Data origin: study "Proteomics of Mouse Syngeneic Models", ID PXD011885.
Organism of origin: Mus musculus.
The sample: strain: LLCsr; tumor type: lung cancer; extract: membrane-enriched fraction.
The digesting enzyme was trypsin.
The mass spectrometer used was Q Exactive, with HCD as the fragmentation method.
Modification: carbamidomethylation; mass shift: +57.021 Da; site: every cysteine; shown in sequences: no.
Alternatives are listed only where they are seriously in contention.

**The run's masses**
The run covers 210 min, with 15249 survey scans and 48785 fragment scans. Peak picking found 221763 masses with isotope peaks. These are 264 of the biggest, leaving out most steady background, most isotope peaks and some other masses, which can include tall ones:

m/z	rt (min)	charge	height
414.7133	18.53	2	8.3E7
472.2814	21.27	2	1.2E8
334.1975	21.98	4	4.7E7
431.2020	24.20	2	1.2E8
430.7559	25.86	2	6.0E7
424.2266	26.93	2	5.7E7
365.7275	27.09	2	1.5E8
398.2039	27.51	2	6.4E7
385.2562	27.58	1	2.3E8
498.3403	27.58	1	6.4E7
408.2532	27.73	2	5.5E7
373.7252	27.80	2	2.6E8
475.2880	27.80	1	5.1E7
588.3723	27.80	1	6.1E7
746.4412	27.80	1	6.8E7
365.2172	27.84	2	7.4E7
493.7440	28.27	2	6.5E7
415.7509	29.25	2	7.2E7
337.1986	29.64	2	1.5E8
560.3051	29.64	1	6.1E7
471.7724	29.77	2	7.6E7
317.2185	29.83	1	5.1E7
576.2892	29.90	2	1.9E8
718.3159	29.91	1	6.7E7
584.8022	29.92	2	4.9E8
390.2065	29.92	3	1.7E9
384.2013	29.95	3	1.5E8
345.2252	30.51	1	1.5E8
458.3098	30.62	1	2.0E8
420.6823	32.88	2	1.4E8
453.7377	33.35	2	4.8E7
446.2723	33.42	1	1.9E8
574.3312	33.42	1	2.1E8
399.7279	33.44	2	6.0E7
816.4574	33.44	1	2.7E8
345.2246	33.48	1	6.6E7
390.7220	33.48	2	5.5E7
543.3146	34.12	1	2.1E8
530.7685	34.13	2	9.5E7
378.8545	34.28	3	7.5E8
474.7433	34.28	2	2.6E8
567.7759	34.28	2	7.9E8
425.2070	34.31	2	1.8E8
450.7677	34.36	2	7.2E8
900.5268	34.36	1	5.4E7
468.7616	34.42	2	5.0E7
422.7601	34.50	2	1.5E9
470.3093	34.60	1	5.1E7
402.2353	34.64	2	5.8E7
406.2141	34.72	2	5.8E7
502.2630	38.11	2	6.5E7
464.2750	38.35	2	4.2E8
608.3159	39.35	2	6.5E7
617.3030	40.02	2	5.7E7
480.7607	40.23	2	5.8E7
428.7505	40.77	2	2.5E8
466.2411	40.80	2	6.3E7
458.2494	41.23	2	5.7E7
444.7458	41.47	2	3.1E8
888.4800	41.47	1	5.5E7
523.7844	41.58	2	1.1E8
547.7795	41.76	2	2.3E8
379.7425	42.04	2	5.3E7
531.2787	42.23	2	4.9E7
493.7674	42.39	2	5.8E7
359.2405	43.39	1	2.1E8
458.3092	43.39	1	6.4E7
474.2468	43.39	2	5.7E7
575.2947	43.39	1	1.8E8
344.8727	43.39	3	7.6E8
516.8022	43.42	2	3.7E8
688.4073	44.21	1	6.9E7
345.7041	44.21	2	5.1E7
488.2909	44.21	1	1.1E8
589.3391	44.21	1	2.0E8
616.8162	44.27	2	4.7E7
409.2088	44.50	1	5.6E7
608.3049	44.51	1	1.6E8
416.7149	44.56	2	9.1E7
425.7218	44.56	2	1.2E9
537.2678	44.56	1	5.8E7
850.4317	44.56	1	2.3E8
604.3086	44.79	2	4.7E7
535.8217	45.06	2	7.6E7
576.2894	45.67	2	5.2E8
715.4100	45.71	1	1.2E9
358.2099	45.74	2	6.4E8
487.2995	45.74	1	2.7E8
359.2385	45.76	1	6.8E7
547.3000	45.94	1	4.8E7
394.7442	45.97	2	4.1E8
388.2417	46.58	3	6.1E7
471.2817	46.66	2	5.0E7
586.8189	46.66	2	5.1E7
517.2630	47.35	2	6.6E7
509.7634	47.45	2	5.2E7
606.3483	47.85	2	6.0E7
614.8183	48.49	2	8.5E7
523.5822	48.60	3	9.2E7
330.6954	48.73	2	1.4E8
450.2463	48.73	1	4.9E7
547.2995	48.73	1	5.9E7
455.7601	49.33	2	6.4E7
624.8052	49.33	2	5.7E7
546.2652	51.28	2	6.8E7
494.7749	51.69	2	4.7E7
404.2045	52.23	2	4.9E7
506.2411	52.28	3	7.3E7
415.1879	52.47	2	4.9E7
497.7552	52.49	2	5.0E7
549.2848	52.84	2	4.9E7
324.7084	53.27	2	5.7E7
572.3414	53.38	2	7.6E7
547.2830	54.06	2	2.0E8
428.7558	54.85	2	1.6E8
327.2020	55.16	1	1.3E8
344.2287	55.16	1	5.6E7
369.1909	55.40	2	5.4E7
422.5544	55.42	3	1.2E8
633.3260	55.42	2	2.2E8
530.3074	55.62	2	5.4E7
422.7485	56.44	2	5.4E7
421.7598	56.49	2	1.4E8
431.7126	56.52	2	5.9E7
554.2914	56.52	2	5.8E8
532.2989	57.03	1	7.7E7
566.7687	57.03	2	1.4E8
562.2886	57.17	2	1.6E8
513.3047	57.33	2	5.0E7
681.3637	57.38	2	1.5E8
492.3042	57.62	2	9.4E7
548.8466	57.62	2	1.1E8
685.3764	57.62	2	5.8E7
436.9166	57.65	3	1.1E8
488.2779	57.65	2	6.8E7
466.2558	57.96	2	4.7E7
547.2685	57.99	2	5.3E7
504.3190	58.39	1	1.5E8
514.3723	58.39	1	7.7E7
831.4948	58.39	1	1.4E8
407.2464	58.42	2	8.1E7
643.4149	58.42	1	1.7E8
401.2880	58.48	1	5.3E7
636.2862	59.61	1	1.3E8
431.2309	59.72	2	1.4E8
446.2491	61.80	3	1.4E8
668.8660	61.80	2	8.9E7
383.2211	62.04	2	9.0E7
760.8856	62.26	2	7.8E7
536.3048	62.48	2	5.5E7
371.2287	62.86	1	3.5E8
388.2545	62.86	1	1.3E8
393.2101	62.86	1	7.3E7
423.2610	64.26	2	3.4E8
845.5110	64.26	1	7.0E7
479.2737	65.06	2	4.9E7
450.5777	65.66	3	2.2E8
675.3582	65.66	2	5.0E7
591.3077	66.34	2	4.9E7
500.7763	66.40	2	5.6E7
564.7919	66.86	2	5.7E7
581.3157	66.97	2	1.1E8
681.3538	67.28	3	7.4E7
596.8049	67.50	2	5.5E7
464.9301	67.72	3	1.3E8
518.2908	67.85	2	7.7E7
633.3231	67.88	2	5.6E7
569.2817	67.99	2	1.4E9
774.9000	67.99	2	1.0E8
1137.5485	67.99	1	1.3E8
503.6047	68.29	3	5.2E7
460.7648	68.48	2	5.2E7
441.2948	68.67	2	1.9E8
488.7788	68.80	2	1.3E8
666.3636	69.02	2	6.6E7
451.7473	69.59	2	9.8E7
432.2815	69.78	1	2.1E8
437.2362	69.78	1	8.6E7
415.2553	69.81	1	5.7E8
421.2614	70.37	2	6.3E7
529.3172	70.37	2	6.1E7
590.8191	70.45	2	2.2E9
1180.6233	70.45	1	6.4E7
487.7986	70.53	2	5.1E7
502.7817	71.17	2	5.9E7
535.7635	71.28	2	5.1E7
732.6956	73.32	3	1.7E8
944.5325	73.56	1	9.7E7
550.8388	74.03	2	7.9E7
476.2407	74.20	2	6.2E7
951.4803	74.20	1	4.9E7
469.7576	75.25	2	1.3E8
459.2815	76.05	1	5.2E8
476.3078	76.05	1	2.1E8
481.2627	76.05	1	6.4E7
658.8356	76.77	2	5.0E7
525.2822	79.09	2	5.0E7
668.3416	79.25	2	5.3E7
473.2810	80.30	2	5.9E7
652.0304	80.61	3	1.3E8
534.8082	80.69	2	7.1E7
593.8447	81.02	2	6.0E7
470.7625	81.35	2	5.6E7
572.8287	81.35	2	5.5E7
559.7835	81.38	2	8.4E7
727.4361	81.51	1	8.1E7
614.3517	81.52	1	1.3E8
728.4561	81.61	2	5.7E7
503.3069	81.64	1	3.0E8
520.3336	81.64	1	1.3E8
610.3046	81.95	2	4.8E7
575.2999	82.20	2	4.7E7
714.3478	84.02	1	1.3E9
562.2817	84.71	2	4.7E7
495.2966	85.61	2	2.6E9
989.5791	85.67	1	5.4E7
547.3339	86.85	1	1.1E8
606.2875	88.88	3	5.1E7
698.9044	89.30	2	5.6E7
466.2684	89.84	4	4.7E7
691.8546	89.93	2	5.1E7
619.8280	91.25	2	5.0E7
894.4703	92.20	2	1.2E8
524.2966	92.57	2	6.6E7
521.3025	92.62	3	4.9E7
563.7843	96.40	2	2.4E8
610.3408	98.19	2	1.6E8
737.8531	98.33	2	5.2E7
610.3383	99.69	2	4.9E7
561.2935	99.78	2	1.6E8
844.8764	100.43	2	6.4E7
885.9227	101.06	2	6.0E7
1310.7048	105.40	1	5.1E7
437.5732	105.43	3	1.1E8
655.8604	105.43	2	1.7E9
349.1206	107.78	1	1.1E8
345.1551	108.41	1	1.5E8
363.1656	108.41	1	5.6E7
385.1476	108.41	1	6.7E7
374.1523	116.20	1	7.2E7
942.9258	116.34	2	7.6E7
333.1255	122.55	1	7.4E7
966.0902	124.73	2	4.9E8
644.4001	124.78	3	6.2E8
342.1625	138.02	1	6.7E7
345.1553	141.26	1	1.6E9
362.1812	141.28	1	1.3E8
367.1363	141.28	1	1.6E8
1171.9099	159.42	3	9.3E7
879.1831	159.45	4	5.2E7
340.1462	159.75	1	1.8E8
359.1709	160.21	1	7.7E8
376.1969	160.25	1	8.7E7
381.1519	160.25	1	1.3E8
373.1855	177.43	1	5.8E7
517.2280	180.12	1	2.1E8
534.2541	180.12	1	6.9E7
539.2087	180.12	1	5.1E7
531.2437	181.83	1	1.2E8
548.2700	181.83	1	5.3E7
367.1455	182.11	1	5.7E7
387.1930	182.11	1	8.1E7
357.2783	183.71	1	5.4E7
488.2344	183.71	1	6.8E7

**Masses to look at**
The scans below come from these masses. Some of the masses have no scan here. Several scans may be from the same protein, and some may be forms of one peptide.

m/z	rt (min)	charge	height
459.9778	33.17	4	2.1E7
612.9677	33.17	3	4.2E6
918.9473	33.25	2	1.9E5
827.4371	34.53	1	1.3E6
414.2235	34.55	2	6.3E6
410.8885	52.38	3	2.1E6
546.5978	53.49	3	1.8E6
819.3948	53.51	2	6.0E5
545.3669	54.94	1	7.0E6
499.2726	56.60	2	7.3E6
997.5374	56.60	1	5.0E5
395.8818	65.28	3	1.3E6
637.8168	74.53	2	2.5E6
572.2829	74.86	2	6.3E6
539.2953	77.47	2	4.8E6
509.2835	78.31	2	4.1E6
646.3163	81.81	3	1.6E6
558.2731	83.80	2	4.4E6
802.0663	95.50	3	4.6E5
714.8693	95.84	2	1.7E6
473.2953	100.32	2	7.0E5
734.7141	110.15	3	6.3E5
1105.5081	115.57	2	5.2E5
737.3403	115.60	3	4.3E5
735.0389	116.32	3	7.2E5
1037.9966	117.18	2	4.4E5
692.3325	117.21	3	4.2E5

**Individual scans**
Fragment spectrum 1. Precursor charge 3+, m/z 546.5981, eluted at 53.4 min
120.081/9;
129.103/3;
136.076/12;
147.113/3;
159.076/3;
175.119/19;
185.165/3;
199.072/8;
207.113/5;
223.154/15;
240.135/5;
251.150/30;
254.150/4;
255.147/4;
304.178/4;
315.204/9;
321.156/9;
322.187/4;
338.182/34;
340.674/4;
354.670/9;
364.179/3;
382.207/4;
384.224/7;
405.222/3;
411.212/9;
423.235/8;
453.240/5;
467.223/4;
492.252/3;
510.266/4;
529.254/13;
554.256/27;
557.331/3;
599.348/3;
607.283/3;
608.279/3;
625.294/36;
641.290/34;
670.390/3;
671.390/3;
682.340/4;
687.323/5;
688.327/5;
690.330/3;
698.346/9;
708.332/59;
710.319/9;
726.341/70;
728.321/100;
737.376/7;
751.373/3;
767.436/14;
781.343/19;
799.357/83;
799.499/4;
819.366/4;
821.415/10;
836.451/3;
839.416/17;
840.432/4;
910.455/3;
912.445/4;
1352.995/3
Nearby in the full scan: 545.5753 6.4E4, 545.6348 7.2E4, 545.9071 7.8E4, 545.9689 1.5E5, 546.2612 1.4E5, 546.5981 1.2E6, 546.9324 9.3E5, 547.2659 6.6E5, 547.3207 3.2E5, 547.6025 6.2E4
Peak identities:
y1 +R: 175.119
y2 +Y: 338.182
y3 +E: 467.223
y4 +S: 554.256
y5 +S: 641.290
y6 +S: 728.321
y7 +A: 799.357
y8 +L: 912.445
y11++ +SDT: 608.279
b2 +HL: 251.150
b3 +A: 322.187
b4 +T: 423.235
b5 +S: 510.266
b6 +D: 625.294
b7 +T: 726.341
b9 +LA: 910.455
y2-NH3: 321.156
y7-H2O: 781.343
b3-H2O: 304.178
b4-H2O: 405.222
b5-H2O: 492.252
b6-H2O: 607.283
b7-H2O: 708.332
b7-H2O++: 354.670
b8-H2O: 821.415
b8-H2O++: 411.212
a2: 223.154
a7: 698.346
int. AS: 159.076
imm Y: 136.076
Best candidate: HLATSDTLASSSEYR
Probability correct: 99%
Other contenders: none found

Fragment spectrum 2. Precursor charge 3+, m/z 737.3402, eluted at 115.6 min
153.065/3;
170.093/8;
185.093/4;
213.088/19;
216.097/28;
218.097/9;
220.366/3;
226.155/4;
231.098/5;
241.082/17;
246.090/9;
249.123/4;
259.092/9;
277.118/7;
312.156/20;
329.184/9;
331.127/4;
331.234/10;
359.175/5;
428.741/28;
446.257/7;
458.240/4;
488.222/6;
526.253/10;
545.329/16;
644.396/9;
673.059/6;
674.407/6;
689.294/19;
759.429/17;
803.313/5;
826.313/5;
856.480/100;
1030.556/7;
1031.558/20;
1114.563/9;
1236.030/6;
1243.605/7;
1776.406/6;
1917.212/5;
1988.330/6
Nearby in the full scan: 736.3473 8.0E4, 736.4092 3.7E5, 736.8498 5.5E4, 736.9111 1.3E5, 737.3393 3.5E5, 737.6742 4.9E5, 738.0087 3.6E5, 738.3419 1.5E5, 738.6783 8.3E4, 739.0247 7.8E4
Peak identities:
y3 +LAK: 331.234
y4 +D: 446.257
y5 +V: 545.329
y6 +V: 644.396
y7 +D: 759.429
y8 +P: 856.480
y8++: 428.741
y10 +EE: 1114.563
y11 +E: 1243.605
b2 +NM: 246.090
b3 +I: 359.175
b4 +E: 488.222
b6 +NS: 689.294
b7-NH3: 803.313
a2: 218.097
int. PD-CO: 185.093
int. PD: 213.088
int. EE-CO: 231.098
int. EE-H2O: 241.082
int. FE-CO: 249.123
int. EE: 259.092
int. FE: 277.118
int. PDV: 312.156
int. ENS: 331.127
int. PDVVD: 526.253
Best candidate: NMIENSMFEEEPDVVDLAK
Probability correct: 99%
Other contenders: none found

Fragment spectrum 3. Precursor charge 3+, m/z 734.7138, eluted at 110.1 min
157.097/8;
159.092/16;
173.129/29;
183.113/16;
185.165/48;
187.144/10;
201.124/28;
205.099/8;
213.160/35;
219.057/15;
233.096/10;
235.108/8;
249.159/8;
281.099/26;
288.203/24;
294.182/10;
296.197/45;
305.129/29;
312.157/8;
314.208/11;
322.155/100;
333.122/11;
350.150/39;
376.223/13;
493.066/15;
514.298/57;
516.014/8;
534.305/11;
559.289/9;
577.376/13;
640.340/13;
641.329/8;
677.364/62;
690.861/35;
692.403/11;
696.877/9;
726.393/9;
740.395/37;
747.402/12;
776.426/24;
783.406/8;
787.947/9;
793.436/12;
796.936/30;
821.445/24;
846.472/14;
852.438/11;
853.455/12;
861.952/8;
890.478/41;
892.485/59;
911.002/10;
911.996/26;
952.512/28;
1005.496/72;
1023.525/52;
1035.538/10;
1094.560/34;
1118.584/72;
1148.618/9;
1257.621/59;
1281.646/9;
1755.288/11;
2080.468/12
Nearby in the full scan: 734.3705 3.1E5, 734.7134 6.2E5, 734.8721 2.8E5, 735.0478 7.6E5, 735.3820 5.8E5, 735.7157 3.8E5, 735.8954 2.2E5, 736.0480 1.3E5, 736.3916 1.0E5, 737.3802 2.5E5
Peak identities:
y2 +MM: 281.099
b2 +VT: 201.124
b3 +L: 314.208
b5 +MN: 559.289
b13++: 690.861
b14++ +V: 740.395
b15++ +I: 796.936
b16++ +V: 846.472
b2-H2O: 183.113
b3-H2O: 296.197
b8-NH3: 783.406
b18-H2O++: 952.512
a2: 173.129
int. PSHVI: 534.305
Best candidate: VTLMNGALMKPSHVIVETMM
Probability correct: 90%
Other contenders: none found
Probably co-isolated: WYLDNVYPELR, charge 2, m/z 734.37; its peaks: y2 288.203, b2 350.150, y4 514.298, y5 677.364, y6 776.426, y7 890.478, y8 1005.496, y9 1118.584, y10 1281.646

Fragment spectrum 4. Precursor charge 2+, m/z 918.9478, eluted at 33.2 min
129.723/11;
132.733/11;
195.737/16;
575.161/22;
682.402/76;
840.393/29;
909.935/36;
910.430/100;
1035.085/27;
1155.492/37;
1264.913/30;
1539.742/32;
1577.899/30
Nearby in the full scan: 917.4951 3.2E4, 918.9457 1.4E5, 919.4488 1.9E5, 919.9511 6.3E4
Peak identities:
y6: 682.402
b8: 840.393
b11 +EAD: 1155.492
precursor-H2O++: 909.935
precursor-NH3++: 910.430
Best candidate: SPGTRPEDEADGKPPQR
Probability correct: 60%
Other contenders: none found

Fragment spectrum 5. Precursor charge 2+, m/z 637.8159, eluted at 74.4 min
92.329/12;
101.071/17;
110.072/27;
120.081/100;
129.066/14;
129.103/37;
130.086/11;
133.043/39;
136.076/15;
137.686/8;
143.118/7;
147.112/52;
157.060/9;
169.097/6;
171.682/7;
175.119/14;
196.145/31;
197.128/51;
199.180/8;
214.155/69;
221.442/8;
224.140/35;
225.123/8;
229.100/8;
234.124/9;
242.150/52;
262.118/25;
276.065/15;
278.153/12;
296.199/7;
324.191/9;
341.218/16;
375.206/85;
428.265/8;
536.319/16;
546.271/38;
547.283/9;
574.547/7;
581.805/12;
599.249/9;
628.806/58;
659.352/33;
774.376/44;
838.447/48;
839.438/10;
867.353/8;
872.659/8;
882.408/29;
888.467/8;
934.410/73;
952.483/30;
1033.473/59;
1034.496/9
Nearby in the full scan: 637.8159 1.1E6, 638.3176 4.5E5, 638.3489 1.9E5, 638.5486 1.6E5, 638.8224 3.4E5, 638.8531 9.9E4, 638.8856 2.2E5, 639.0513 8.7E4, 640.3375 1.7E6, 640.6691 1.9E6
Peak identities:
y1 +K: 147.112
y2 +M: 278.153
y3 +P: 375.206
y5 +GN: 546.271
y6 +L: 659.352
y7 +D: 774.376
y8 +C: 934.410
y9 +V: 1033.473
b2 +QL: 242.150
b3 +V: 341.218
y1-H2O: 129.103
y1-NH3: 130.086
b2-H2O: 224.140
b2-NH3: 225.123
b3-NH3: 324.191
b5-NH3: 599.249
b8-H2O: 882.408
a1: 101.071
a2: 214.155
precursor-H2O++: 628.806
int. PM: 229.100
int. CD: 276.065
imm C(cam): 133.043
Best candidate: QLVCDLGNPMK
Probability correct: 99%
Other contenders: none found

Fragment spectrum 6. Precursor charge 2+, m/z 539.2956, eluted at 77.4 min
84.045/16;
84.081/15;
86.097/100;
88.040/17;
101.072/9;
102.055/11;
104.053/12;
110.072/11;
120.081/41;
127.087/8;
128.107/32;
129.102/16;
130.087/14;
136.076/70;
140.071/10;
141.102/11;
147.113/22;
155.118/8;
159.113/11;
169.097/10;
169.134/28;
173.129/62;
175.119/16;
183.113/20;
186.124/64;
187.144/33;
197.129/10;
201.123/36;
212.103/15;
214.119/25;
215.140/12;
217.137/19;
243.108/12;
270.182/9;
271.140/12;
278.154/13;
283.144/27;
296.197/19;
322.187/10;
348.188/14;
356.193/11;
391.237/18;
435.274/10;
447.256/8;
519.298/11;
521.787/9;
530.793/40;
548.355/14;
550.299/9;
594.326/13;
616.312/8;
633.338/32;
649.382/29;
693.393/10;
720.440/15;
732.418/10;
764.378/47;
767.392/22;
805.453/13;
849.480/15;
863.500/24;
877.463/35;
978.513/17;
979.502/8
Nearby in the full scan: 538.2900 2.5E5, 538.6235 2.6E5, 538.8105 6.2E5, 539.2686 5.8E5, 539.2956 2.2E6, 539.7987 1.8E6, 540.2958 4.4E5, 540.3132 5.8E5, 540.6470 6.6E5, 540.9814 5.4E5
Peak identities:
y1 +K: 147.113
y2 +M: 278.154
y3 +L: 391.237
y5 +GA: 519.298
y6 +N: 633.338
y7 +M: 764.378
y8 +L: 877.463
y9 +T: 978.513
b2 +VT: 201.123
b6: 616.312
y1-H2O: 129.102
y1-NH3: 130.087
b2-H2O: 183.113
b3-H2O: 296.197
a2: 173.129
int. NGA: 243.108
int. NGAL: 356.193
imm K-NH3: 84.081
imm L/I: 86.097
imm M: 104.053
Best candidate: VTLMNGALMK
Probability correct: 99%
Other contenders: none found

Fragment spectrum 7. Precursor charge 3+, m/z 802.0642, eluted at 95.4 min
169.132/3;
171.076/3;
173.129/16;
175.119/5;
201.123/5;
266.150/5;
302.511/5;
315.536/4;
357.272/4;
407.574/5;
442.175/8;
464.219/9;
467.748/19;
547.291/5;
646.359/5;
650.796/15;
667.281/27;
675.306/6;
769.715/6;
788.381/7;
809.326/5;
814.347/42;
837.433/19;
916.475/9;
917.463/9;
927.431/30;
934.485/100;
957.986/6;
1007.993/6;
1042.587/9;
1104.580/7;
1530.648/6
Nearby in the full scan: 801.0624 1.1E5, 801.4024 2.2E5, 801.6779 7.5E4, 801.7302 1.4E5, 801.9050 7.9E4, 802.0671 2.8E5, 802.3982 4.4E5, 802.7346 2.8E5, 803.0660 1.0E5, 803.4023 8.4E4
Peak identities:
y7: 837.433
y8 +P: 934.485
y8++: 467.748
y10 +GL: 1104.580
b6: 667.281
b7 +F: 814.347
b8 +L: 927.431
b8++: 464.219
b12++: 650.796
y8-H2O: 916.475
y8-NH3: 917.463
int. LS-CO: 173.129
int. LS: 201.123
Best candidate: (+42.01)-SHNSQAFLSTNAGLPPSYETIK
Probability correct: 90%
Other contenders: none found

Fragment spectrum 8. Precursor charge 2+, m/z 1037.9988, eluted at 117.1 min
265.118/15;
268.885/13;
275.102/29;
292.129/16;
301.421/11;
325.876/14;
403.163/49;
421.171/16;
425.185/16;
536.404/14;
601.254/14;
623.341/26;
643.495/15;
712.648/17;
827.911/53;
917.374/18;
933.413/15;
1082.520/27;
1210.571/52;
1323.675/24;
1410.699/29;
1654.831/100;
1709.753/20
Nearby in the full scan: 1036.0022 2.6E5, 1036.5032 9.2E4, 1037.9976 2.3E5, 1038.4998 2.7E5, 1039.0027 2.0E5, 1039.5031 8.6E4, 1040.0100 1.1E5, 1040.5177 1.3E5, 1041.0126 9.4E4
Peak identities:
y5: 623.341
y9: 1082.520
y10 +Q: 1210.571
y11 +L: 1323.675
y12 +S: 1410.699
y14 +PF: 1654.831
y14++: 827.911
b3 +EYQ: 421.171
b2-H2O: 275.102
b3-H2O: 403.163
a2: 265.118
int. YQ: 292.129
Best candidate: EYQPFSLQCEAVYEALK
Probability correct: 90%
Other contenders: none found

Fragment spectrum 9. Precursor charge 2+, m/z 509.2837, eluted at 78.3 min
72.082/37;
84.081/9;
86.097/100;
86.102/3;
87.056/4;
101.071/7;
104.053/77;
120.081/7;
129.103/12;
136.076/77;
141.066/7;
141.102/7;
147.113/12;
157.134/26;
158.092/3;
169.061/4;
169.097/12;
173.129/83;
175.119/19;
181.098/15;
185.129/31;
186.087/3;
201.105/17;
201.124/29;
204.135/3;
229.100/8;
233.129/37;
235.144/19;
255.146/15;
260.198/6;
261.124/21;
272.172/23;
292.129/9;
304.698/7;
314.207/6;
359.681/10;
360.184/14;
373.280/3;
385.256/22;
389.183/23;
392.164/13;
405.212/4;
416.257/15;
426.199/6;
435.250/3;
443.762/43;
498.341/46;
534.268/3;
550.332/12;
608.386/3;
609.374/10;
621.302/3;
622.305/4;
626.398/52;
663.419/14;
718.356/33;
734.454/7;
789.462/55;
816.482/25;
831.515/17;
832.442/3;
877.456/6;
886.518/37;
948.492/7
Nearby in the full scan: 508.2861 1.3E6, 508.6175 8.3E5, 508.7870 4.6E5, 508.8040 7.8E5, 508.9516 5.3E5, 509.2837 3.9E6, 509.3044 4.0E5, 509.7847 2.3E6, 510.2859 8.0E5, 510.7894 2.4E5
Peak identities:
y1 +R: 175.119
y2 +P: 272.172
y3 +L: 385.256
y4 +I: 498.341
y5 +Q: 626.398
y6 +Y: 789.462
y7 +P: 886.518
y7++: 443.762
b2 +MP: 229.100
b3 +Y: 392.164
y1-NH3: 158.092
y2-NH3: 255.146
y5-NH3: 609.374
y7-NH3++: 435.250
a2: 201.105
int. PY-CO: 233.129
int. PY: 261.124
int. YQ: 292.129
int. PYQ: 389.183
int. YQI: 405.212
imm L/I: 86.097
imm Q: 101.071
imm M: 104.053
imm Y: 136.076
Best candidate: MPYQILPR
Probability correct: 99%
Other contenders: none found

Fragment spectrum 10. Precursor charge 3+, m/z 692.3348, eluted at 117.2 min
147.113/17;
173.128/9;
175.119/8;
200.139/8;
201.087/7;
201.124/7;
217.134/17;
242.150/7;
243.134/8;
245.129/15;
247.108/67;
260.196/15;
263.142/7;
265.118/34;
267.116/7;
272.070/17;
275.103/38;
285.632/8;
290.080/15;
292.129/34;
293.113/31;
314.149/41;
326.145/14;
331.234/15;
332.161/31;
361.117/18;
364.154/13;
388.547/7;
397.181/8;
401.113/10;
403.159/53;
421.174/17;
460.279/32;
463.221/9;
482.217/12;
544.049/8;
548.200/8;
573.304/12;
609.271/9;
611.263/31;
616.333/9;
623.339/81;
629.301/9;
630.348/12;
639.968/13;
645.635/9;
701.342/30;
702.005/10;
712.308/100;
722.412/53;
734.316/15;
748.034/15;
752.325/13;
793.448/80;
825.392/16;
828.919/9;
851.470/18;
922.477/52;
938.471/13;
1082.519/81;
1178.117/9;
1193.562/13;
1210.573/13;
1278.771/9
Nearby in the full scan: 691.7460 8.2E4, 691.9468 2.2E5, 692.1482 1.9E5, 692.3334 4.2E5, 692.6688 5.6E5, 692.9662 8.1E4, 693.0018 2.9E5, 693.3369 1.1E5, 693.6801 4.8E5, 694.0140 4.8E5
The same neutral mass as scan 8, in a different charge state and at about the same time. Shared peaks include scan 8's b3, y5, y9 and y10.
Peak identities:
y1 +K: 147.113
y2 +L: 260.196
y3 +A: 331.234
y4 +E: 460.279
y5 +Y: 623.339
y6 +V: 722.412
y7 +A: 793.448
y8 +E: 922.477
y9 +C: 1082.519
y10 +Q: 1210.573
b2 +EY: 293.113
b3 +Q: 421.174
b6 +PFS: 752.325
y10-NH3: 1193.562
b2-H2O: 275.103
b3-H2O: 403.159
b6-H2O: 734.316
a2: 265.118
int. SL-CO: 173.128
int. EA: 201.087
int. SL: 201.124
int. PF-CO: 217.134
int. LQ: 242.150
int. PF: 245.129
int. CE-H2O: 272.070
int. CE: 290.080
int. YQ: 292.129
int. PFS-H2O: 314.149
int. PFS: 332.161
int. CEA: 361.117
int. EAVY: 463.221
int. PFSLQ: 573.304
Best candidate: EYQPFSLQCEAVYEALK
Probability correct: 99%
Other contenders: none found

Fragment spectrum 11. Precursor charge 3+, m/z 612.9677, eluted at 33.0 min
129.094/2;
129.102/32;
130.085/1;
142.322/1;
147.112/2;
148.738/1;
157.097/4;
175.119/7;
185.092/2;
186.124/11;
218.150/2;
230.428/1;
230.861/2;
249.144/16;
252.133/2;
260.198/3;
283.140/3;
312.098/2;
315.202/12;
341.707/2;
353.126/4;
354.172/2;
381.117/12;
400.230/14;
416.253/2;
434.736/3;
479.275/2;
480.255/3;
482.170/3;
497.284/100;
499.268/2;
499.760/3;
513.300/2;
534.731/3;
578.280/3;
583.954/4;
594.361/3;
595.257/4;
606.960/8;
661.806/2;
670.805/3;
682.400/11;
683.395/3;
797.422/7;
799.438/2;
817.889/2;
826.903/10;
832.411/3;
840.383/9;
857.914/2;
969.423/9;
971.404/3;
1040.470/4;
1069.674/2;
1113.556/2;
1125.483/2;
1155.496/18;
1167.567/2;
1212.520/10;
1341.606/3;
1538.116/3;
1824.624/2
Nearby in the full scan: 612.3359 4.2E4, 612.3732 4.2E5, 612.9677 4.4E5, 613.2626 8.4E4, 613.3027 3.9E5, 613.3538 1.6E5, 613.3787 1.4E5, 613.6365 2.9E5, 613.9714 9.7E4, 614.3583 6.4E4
Peak identities:
y1 +R: 175.119
y3 +PQ: 400.230
y4 +P: 497.284
y4++: 249.144
y6 +GK: 682.400
y6++: 341.707
y7 +D: 797.422
y8++ +A: 434.736
y15++: 826.903
y16+++ +P: 583.954
b2 +SP: 185.092
b5 +GTR: 499.268
b8 +PED: 840.383
b9 +E: 969.423
b10 +A: 1040.470
b11 +D: 1155.496
b12 +G: 1212.520
b13++ +K: 670.805
y4-H2O: 479.275
y4-NH3: 480.255
y15-H2O++: 817.889
b7-H2O++: 354.172
b13-H2O++: 661.806
a2: 157.097
precursor-H2O+++: 606.960
int. GK: 186.124
Best candidate: SPGTRPEDEADGKPPQR
Probability correct: 99%
Other contenders: none found

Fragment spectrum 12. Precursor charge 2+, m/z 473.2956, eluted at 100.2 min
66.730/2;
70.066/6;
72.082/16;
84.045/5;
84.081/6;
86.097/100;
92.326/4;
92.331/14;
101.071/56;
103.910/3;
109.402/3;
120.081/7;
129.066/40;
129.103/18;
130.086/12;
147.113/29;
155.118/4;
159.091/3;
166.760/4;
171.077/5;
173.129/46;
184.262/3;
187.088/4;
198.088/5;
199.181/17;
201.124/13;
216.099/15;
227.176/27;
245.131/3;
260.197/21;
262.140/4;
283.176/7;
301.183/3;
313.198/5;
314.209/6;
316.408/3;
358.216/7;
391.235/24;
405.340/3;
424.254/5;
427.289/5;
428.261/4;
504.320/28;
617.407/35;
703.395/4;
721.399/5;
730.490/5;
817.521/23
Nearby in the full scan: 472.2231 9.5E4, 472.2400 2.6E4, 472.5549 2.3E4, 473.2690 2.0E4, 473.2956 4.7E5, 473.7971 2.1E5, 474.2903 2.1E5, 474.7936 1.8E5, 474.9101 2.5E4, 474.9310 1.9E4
Peak identities:
y1 +K: 147.113
y2 +L: 260.197
y3 +M: 391.235
y4 +L: 504.320
y5 +L: 617.407
y6 +L: 730.490
y7 +S: 817.521
b2 +GA: 129.066
b3 +S: 216.099
y1-H2O: 129.103
y1-NH3: 130.086
b3-H2O: 198.088
b5-H2O: 424.254
a2: 101.071
int. SL-CO: 173.129
int. LL-CO: 199.181
int. SL: 201.124
int. LL: 227.176
int. LM: 245.131
int. SLL: 314.209
int. LLM: 358.216
int. SLLL: 427.289
imm K-NH3: 84.081
imm L/I: 86.097
Best candidate: GASLLLMLK
Probability correct: 99%
Other contenders: none found

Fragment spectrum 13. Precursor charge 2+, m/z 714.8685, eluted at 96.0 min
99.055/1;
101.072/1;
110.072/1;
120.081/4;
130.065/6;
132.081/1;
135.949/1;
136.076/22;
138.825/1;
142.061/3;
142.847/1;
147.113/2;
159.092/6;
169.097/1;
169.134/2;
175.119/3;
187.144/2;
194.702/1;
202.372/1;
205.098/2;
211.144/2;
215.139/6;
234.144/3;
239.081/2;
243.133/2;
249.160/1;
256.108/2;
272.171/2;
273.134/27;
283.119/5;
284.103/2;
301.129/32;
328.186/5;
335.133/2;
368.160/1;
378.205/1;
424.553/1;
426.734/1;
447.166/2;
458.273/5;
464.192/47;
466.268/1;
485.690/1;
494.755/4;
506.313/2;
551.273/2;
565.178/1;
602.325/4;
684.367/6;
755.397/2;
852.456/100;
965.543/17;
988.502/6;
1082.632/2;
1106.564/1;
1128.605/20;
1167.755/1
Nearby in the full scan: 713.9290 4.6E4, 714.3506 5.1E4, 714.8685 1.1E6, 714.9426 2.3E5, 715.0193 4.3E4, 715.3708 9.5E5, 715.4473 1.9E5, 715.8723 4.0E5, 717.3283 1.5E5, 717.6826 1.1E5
Peak identities:
y1 +R: 175.119
y2 +P: 272.171
y4 +VS: 458.273
y6 +PE: 684.367
y7 +A: 755.397
y7++: 378.205
y8 +P: 852.456
y8++: 426.734
y9 +L: 965.543
y10 +Y: 1128.605
b2 +NW: 301.129
b3 +Y: 464.192
b2-H2O: 283.119
b2-NH3: 284.103
b3-NH3: 447.166
a2: 273.134
int. PA: 169.097
int. LP: 211.144
imm Y: 136.076
imm W: 159.092
Best candidate: NWYLPAPEVSPR
Probability correct: 99%
Other contenders: none found

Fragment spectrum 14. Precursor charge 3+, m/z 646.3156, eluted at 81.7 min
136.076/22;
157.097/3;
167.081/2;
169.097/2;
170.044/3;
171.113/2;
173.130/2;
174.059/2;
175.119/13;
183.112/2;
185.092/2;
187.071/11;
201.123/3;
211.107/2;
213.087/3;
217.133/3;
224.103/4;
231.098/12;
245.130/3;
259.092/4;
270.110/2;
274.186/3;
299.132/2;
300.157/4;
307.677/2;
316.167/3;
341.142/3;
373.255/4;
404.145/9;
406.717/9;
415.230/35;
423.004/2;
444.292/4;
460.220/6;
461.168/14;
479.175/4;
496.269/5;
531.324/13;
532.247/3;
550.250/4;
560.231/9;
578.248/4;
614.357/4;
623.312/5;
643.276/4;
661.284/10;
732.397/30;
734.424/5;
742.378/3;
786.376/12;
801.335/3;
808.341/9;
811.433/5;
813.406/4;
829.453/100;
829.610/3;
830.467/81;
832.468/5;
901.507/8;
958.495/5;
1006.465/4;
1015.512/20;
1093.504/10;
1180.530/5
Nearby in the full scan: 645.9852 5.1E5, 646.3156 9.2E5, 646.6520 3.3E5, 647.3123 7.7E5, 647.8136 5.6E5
Peak identities:
y1 +R: 175.119
y2 +V: 274.186
y3 +V: 373.255
y4 +A: 444.292
y5 +S: 531.324
y7 +SN: 732.397
y8 +P: 829.453
y8++: 415.230
y9 +E: 958.495
y10 +G: 1015.512
b2 +EE: 259.092
b4 +YG: 479.175
b5 +V: 578.248
b7 +TE: 808.341
y8-H2O: 811.433
y8-NH3++: 406.717
b3-H2O: 404.145
b4-H2O: 461.168
b5-H2O: 560.231
b6-H2O: 661.284
a2: 231.098
a5: 550.250
int. GV: 157.097
int. PS-H2O: 167.081
int. LG: 171.113
int. VT-CO: 173.130
int. VT-H2O: 183.112
int. PS: 185.092
int. GE: 187.071
int. VT: 201.123
int. PSN: 299.132
int. ELG: 300.157
imm Y: 136.076
Best candidate: EEYGVTELGEPSNSAVVR isolated at M+1
Probability correct: 99%
Other contenders: none found

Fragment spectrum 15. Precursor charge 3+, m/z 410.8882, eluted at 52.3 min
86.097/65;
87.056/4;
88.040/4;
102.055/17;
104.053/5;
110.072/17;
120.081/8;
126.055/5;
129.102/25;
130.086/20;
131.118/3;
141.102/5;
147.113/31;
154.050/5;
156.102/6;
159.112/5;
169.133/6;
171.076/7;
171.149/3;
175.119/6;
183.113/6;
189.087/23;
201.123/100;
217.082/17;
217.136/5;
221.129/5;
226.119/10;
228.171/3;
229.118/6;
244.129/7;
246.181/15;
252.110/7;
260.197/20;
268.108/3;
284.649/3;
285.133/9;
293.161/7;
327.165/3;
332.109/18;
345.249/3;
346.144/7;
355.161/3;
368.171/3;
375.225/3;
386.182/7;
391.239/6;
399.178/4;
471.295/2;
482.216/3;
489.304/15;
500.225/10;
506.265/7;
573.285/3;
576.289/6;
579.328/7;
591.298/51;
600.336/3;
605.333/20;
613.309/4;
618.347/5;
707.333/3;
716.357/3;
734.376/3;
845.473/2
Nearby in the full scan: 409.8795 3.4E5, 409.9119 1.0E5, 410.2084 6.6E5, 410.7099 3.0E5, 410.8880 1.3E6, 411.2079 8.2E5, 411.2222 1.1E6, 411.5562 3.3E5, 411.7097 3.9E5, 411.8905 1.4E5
Peak identities:
y1 +K: 147.113
y2 +V: 246.181
y3 +V: 345.249
y5 +GS: 489.304
y6 +E: 618.347
y8 +NL: 845.473
b3 +TFH: 386.182
b4 +N: 500.225
b5 +L: 613.309
y1-H2O: 129.102
y1-NH3: 130.086
y2-H2O: 228.171
y5-H2O: 471.295
y6-H2O: 600.336
b3-H2O: 368.171
b4-H2O: 482.216
a2: 221.129
int. GSV-H2O: 226.119
int. GSV: 244.129
int. FHN: 399.178
imm L/I: 86.097
imm N: 87.056
imm E: 102.055
imm H: 110.072
imm F: 120.081
Best candidate: TFHNLEGSVVK
Probability correct: 99%
Other contenders: none found
Probably co-isolated: SEVDMLK, charge 2, m/z 411.21; its peaks: b2 217.082, y2 260.197, y3 391.239, y4 506.265, y5 605.333, y6 734.376

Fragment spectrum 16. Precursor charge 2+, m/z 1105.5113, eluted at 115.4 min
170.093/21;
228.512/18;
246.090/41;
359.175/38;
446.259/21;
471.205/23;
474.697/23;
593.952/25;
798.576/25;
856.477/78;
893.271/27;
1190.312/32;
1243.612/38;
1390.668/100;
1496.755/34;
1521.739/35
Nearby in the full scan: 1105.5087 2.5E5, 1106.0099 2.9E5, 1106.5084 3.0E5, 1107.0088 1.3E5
The same neutral mass as scan 2, at another charge and at about the same time. Shared peaks include scan 2's b2, b3, y4, y8 and y11.
Peak identities:
y4: 446.259
y8: 856.477
y11 +EEE: 1243.612
y12 +F: 1390.668
y13 +M: 1521.739
b2 +NM: 246.090
b3 +I: 359.175
Best candidate: NMIENSMFEEEPDVVDLAK
Probability correct: 90%
Other contenders: none found

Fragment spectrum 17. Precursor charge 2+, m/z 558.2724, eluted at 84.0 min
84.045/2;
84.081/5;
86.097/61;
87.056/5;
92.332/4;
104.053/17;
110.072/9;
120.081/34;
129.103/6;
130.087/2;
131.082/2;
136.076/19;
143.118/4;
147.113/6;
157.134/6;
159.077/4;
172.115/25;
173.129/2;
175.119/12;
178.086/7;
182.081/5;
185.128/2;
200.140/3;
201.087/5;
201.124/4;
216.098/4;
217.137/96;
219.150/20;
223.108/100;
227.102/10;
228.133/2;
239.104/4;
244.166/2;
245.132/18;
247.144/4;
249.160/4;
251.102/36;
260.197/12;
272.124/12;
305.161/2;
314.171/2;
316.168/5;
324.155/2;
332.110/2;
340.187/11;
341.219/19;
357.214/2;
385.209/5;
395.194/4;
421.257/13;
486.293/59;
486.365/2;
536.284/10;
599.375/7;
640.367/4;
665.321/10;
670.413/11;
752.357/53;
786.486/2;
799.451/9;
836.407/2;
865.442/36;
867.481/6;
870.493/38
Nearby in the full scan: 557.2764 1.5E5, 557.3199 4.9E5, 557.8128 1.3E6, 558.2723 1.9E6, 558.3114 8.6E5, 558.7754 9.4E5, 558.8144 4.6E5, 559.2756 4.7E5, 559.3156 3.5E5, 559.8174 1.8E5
Peak identities:
y1 +R: 175.119
y3 +VF: 421.257
y4 +D: 536.284
y5 +E: 665.321
y6 +S: 752.357
y7 +L: 865.442
b2 +SY: 251.102
y2-NH3: 305.161
a2: 223.108
int. LS-CO: 173.129
int. LS: 201.124
int. VF-CO: 219.150
int. VF: 247.144
int. SED: 332.110
imm E-H2O: 84.045
imm L/I: 86.097
imm F: 120.081
imm Y: 136.076
Best candidate: SYLSEDVFR
Probability correct: 99%
Other contenders: none found
Probably co-isolated: MIAEAIPELK, charge 2, m/z 557.81; its peaks: y1 147.113, b2 245.132, y2 260.197, b3 316.168, y4 486.293, y5 599.375, y6 670.413, y8 870.493

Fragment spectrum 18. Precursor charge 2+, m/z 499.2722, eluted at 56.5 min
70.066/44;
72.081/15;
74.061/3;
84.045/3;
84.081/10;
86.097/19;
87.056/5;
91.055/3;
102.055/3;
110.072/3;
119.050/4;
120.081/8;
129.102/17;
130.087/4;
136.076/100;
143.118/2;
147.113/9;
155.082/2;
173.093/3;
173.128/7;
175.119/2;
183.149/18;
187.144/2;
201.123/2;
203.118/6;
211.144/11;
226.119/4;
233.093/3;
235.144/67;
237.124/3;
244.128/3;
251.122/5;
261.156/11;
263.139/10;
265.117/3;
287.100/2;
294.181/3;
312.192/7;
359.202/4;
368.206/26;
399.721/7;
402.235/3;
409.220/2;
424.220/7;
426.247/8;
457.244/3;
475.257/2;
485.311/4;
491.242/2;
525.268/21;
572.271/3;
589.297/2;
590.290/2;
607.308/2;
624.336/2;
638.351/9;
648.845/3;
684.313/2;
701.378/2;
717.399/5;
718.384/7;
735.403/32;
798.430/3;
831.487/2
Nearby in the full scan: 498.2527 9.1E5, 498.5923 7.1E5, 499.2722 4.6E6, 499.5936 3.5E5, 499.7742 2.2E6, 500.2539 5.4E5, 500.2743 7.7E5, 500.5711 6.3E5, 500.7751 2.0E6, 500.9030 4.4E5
Peak identities:
y1 +K: 147.113
y2 +N: 261.156
y3 +Y: 424.220
y4 +T: 525.268
y5 +L: 638.351
y6 +P: 735.403
y6++: 368.206
b2 +YV: 263.139
y1-H2O: 129.102
y1-NH3: 130.087
y2-NH3: 244.128
y6-H2O: 717.399
y6-NH3: 718.384
y6-H2O++: 359.202
a2: 235.144
int. PL-CO: 183.149
int. PL: 211.144
int. TY-CO: 237.124
int. TY: 265.117
int. PLT-H2O: 294.181
int. PLT: 312.192
int. PLTY: 475.257
int. PLTYN: 589.297
imm P: 70.066
imm V: 72.081
imm T: 74.061
imm K-NH3: 84.081
imm L/I: 86.097
imm N: 87.056
imm Y: 136.076
Best candidate: YVPLTYNK
Probability correct: 99%
Other contenders: none found

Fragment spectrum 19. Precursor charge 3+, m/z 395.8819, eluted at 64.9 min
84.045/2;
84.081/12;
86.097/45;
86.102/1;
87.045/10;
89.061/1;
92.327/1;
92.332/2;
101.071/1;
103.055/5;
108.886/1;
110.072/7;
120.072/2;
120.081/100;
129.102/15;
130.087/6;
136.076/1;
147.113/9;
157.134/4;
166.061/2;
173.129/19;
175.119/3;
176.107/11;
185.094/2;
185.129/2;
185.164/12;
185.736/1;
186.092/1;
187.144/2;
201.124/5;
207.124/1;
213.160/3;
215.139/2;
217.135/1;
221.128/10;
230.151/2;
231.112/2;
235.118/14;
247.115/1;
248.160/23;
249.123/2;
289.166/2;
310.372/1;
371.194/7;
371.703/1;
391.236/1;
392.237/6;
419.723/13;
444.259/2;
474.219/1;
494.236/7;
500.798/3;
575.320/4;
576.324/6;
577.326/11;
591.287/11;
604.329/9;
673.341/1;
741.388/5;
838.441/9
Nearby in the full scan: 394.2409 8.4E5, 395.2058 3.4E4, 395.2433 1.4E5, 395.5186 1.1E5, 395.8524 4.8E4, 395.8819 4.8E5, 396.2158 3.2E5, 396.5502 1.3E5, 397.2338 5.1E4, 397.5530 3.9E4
Peak identities:
y1 +K: 147.113
y2 +T: 248.160
y5 +LQD: 604.329
y6 +H: 741.388
y6++: 371.194
y7 +P: 838.441
y7++: 419.723
b2 +FT: 249.123
y1-H2O: 129.102
y1-NH3: 130.087
y2-H2O: 230.151
y4-NH3: 474.219
b2-H2O: 231.112
a2: 221.128
int. TV-CO: 173.129
int. TV: 201.124
int. PH-CO: 207.124
int. PH: 235.118
int. HLQD: 494.236
int. PHLQD: 591.287
imm Q-NH3: 84.045
imm K-NH3: 84.081
imm L/I: 86.097
imm Q: 101.071
imm H: 110.072
imm F: 120.081
Best candidate: FTVPHLQDTK
Probability correct: 99%
Other contenders: none found

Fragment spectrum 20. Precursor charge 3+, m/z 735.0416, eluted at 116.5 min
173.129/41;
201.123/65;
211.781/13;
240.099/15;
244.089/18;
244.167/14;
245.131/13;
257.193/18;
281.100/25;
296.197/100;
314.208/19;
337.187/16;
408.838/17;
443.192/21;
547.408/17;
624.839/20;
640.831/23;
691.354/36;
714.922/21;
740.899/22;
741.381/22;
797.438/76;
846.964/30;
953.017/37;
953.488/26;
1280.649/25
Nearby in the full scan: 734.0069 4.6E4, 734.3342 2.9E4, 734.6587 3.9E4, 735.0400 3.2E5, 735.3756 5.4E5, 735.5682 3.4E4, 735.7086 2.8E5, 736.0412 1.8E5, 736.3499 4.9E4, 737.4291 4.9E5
Compared with scan 3, the neutral mass is about 0.98 Da heavier. Shared peaks include that scan's b2, b3 and y2. Shifted by that mass, divided by the ion's charge: that scan's b13++ to 691.354, b15++ to 797.438, b16++ to 846.964.
Peak identities:
y2 +MM: 281.100
b2 +VT: 201.123
b3 +L: 314.208
b13++: 691.354
b15++ +VI: 797.438
b16++ +V: 846.964
b3-H2O: 296.197
b18-NH3++: 953.488
a2: 173.129
int. LM: 245.131
Best candidate: VTLMN(+0.98)GALMKPSHVIVETMM
Probability correct: 75%
Other contenders: none found

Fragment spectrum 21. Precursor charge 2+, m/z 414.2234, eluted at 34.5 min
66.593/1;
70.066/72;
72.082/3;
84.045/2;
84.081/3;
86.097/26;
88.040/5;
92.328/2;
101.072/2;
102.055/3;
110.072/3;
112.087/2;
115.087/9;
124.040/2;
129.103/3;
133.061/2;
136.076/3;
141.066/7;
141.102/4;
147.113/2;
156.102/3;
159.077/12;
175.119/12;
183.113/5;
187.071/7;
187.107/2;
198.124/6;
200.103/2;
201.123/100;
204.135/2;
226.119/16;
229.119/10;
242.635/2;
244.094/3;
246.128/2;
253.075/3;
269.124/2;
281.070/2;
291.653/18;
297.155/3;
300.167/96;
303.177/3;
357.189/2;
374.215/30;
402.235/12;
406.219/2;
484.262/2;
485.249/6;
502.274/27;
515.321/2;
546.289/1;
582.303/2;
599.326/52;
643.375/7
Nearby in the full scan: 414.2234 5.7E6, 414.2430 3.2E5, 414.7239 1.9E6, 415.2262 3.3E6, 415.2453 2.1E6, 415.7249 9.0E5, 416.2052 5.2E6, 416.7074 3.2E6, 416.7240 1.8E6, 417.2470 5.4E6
Peak identities:
y1 +R: 175.119
y3 +GA: 303.177
y4 +A: 374.215
b2 +QP: 226.119
y4-NH3: 357.189
y5-H2O: 485.249
a1: 101.072
a2: 198.124
int. AGA: 200.103
imm P: 70.066
imm V: 72.082
imm E-H2O: 84.045
imm E: 102.055
imm R-NH3: 112.087
Best candidate: QPVEAGAR
Probability correct: 90%
Other contenders: none found

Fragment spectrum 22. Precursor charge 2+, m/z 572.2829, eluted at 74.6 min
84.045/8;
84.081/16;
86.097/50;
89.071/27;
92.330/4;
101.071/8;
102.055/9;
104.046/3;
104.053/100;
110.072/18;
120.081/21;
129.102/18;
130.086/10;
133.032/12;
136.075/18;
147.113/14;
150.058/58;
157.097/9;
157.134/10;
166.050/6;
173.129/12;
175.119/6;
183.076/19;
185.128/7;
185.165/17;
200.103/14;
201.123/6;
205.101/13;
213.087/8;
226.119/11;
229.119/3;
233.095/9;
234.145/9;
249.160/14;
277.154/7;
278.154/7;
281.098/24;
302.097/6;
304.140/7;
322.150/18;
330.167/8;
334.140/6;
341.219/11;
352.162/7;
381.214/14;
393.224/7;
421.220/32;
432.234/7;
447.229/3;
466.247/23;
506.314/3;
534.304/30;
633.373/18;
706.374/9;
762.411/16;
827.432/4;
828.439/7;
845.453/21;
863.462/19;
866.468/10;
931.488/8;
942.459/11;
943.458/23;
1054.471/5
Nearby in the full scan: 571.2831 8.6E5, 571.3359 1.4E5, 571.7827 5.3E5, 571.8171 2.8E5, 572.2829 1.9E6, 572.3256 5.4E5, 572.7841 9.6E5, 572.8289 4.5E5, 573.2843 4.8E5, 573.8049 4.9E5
Peak identities:
y1 +M: 150.058
y2 +M: 281.098
b3 +PSH: 322.150
b4 +V: 421.220
b5 +I: 534.304
b6 +V: 633.373
b7 +E: 762.411
b8 +T: 863.462
b8++: 432.234
b3-H2O: 304.140
b8-H2O: 845.453
a2: 157.097
a4: 393.224
int. VE-CO: 201.123
int. TM-CO: 205.101
int. VE: 229.119
int. TM: 233.095
int. VET: 330.167
imm E-H2O: 84.045
imm L/I: 86.097
imm E: 102.055
imm M: 104.053
imm H: 110.072
Best candidate: PSHVIVETMM
Probability correct: 99%
Other contenders: none found

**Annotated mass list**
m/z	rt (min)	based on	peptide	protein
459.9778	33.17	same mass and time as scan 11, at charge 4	SPGTRPEDEADGKPPQR	Slc6a6
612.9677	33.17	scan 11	SPGTRPEDEADGKPPQR	Slc6a6
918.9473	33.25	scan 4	SPGTRPEDEADGKPPQR (uncertain)	Slc6a6, if the peptide is right
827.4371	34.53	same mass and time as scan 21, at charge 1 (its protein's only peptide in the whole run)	QPVEAGAR	Obscn (rests on one peptide)
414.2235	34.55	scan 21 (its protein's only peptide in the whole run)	QPVEAGAR	Obscn (rests on one peptide)
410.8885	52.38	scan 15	TFHNLEGSVVK	Ermp1
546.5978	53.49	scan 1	HLATSDTLASSSEYR	Ermp1
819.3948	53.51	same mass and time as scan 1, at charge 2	HLATSDTLASSSEYR	Ermp1
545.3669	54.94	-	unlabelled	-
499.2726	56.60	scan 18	YVPLTYNK	Slc6a6
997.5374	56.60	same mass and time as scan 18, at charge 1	YVPLTYNK	Slc6a6
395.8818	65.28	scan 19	FTVPHLQDTK	Itga5
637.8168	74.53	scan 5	QLVCDLGNPMK	Itga5
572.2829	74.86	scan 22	PSHVIVETMM	Slc6a6
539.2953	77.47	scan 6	VTLMNGALMK	Slc6a6
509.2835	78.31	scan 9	MPYQILPR	Itga5
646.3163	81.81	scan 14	EEYGVTELGEPSNSAVVR isolated at M+1	Ifitm2
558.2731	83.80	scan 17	SYLSEDVFR	Lnpep
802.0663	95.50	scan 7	(+42.01)-SHNSQAFLSTNAGLPPSYETIK	Ifitm2
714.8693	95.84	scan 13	NWYLPAPEVSPR	Ermp1
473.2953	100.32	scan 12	GASLLLMLK	Lnpep
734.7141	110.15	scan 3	VTLMNGALMKPSHVIVETMM	Slc6a6
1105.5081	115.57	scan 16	NMIENSMFEEEPDVVDLAK	Lnpep
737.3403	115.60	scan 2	NMIENSMFEEEPDVVDLAK	Lnpep
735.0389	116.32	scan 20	VTLMN(+0.98)GALMKPSHVIVETMM (uncertain)	Slc6a6, if the peptide is right
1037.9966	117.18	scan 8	EYQPFSLQCEAVYEALK	Itga5
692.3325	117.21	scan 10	EYQPFSLQCEAVYEALK	Itga5

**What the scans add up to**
- Scans 1, 13 and 15: 3 peptides of Endoplasmic reticulum metallopeptidase 1 (Ermp1, Q3UVK0). These scans cover residues 375-389, 688-698 and 753-764 of its 898 residues.
- Scans 2, 12, 16 and 17: 3 peptides of Leucyl-cystinyl aminopeptidase (Lnpep, Q8C129). These scans cover residues 14-32 and 552-569 of its 1025 residues.
- Scans 3, 6, 11, 18 and 22: 5 peptides of Sodium- and chloride-dependent taurine transporter (Slc6a6, O35316). These scans cover residues 25-41, 527-534 and 602-621 of its 621 residues. Scans 4 and 20 may belong here too.
- Scans 5, 8, 9, 10 and 19: 4 peptides of Integrin alpha-5 (Itga5, P11688). These scans cover residues 731-741, 752-761 and 953-977 of its 1053 residues.
- Scans 7 and 14: 2 peptides of Interferon-induced transmembrane protein 2 (Ifitm2, Q99J93). These scans cover residues 2-41 of its 144 residues.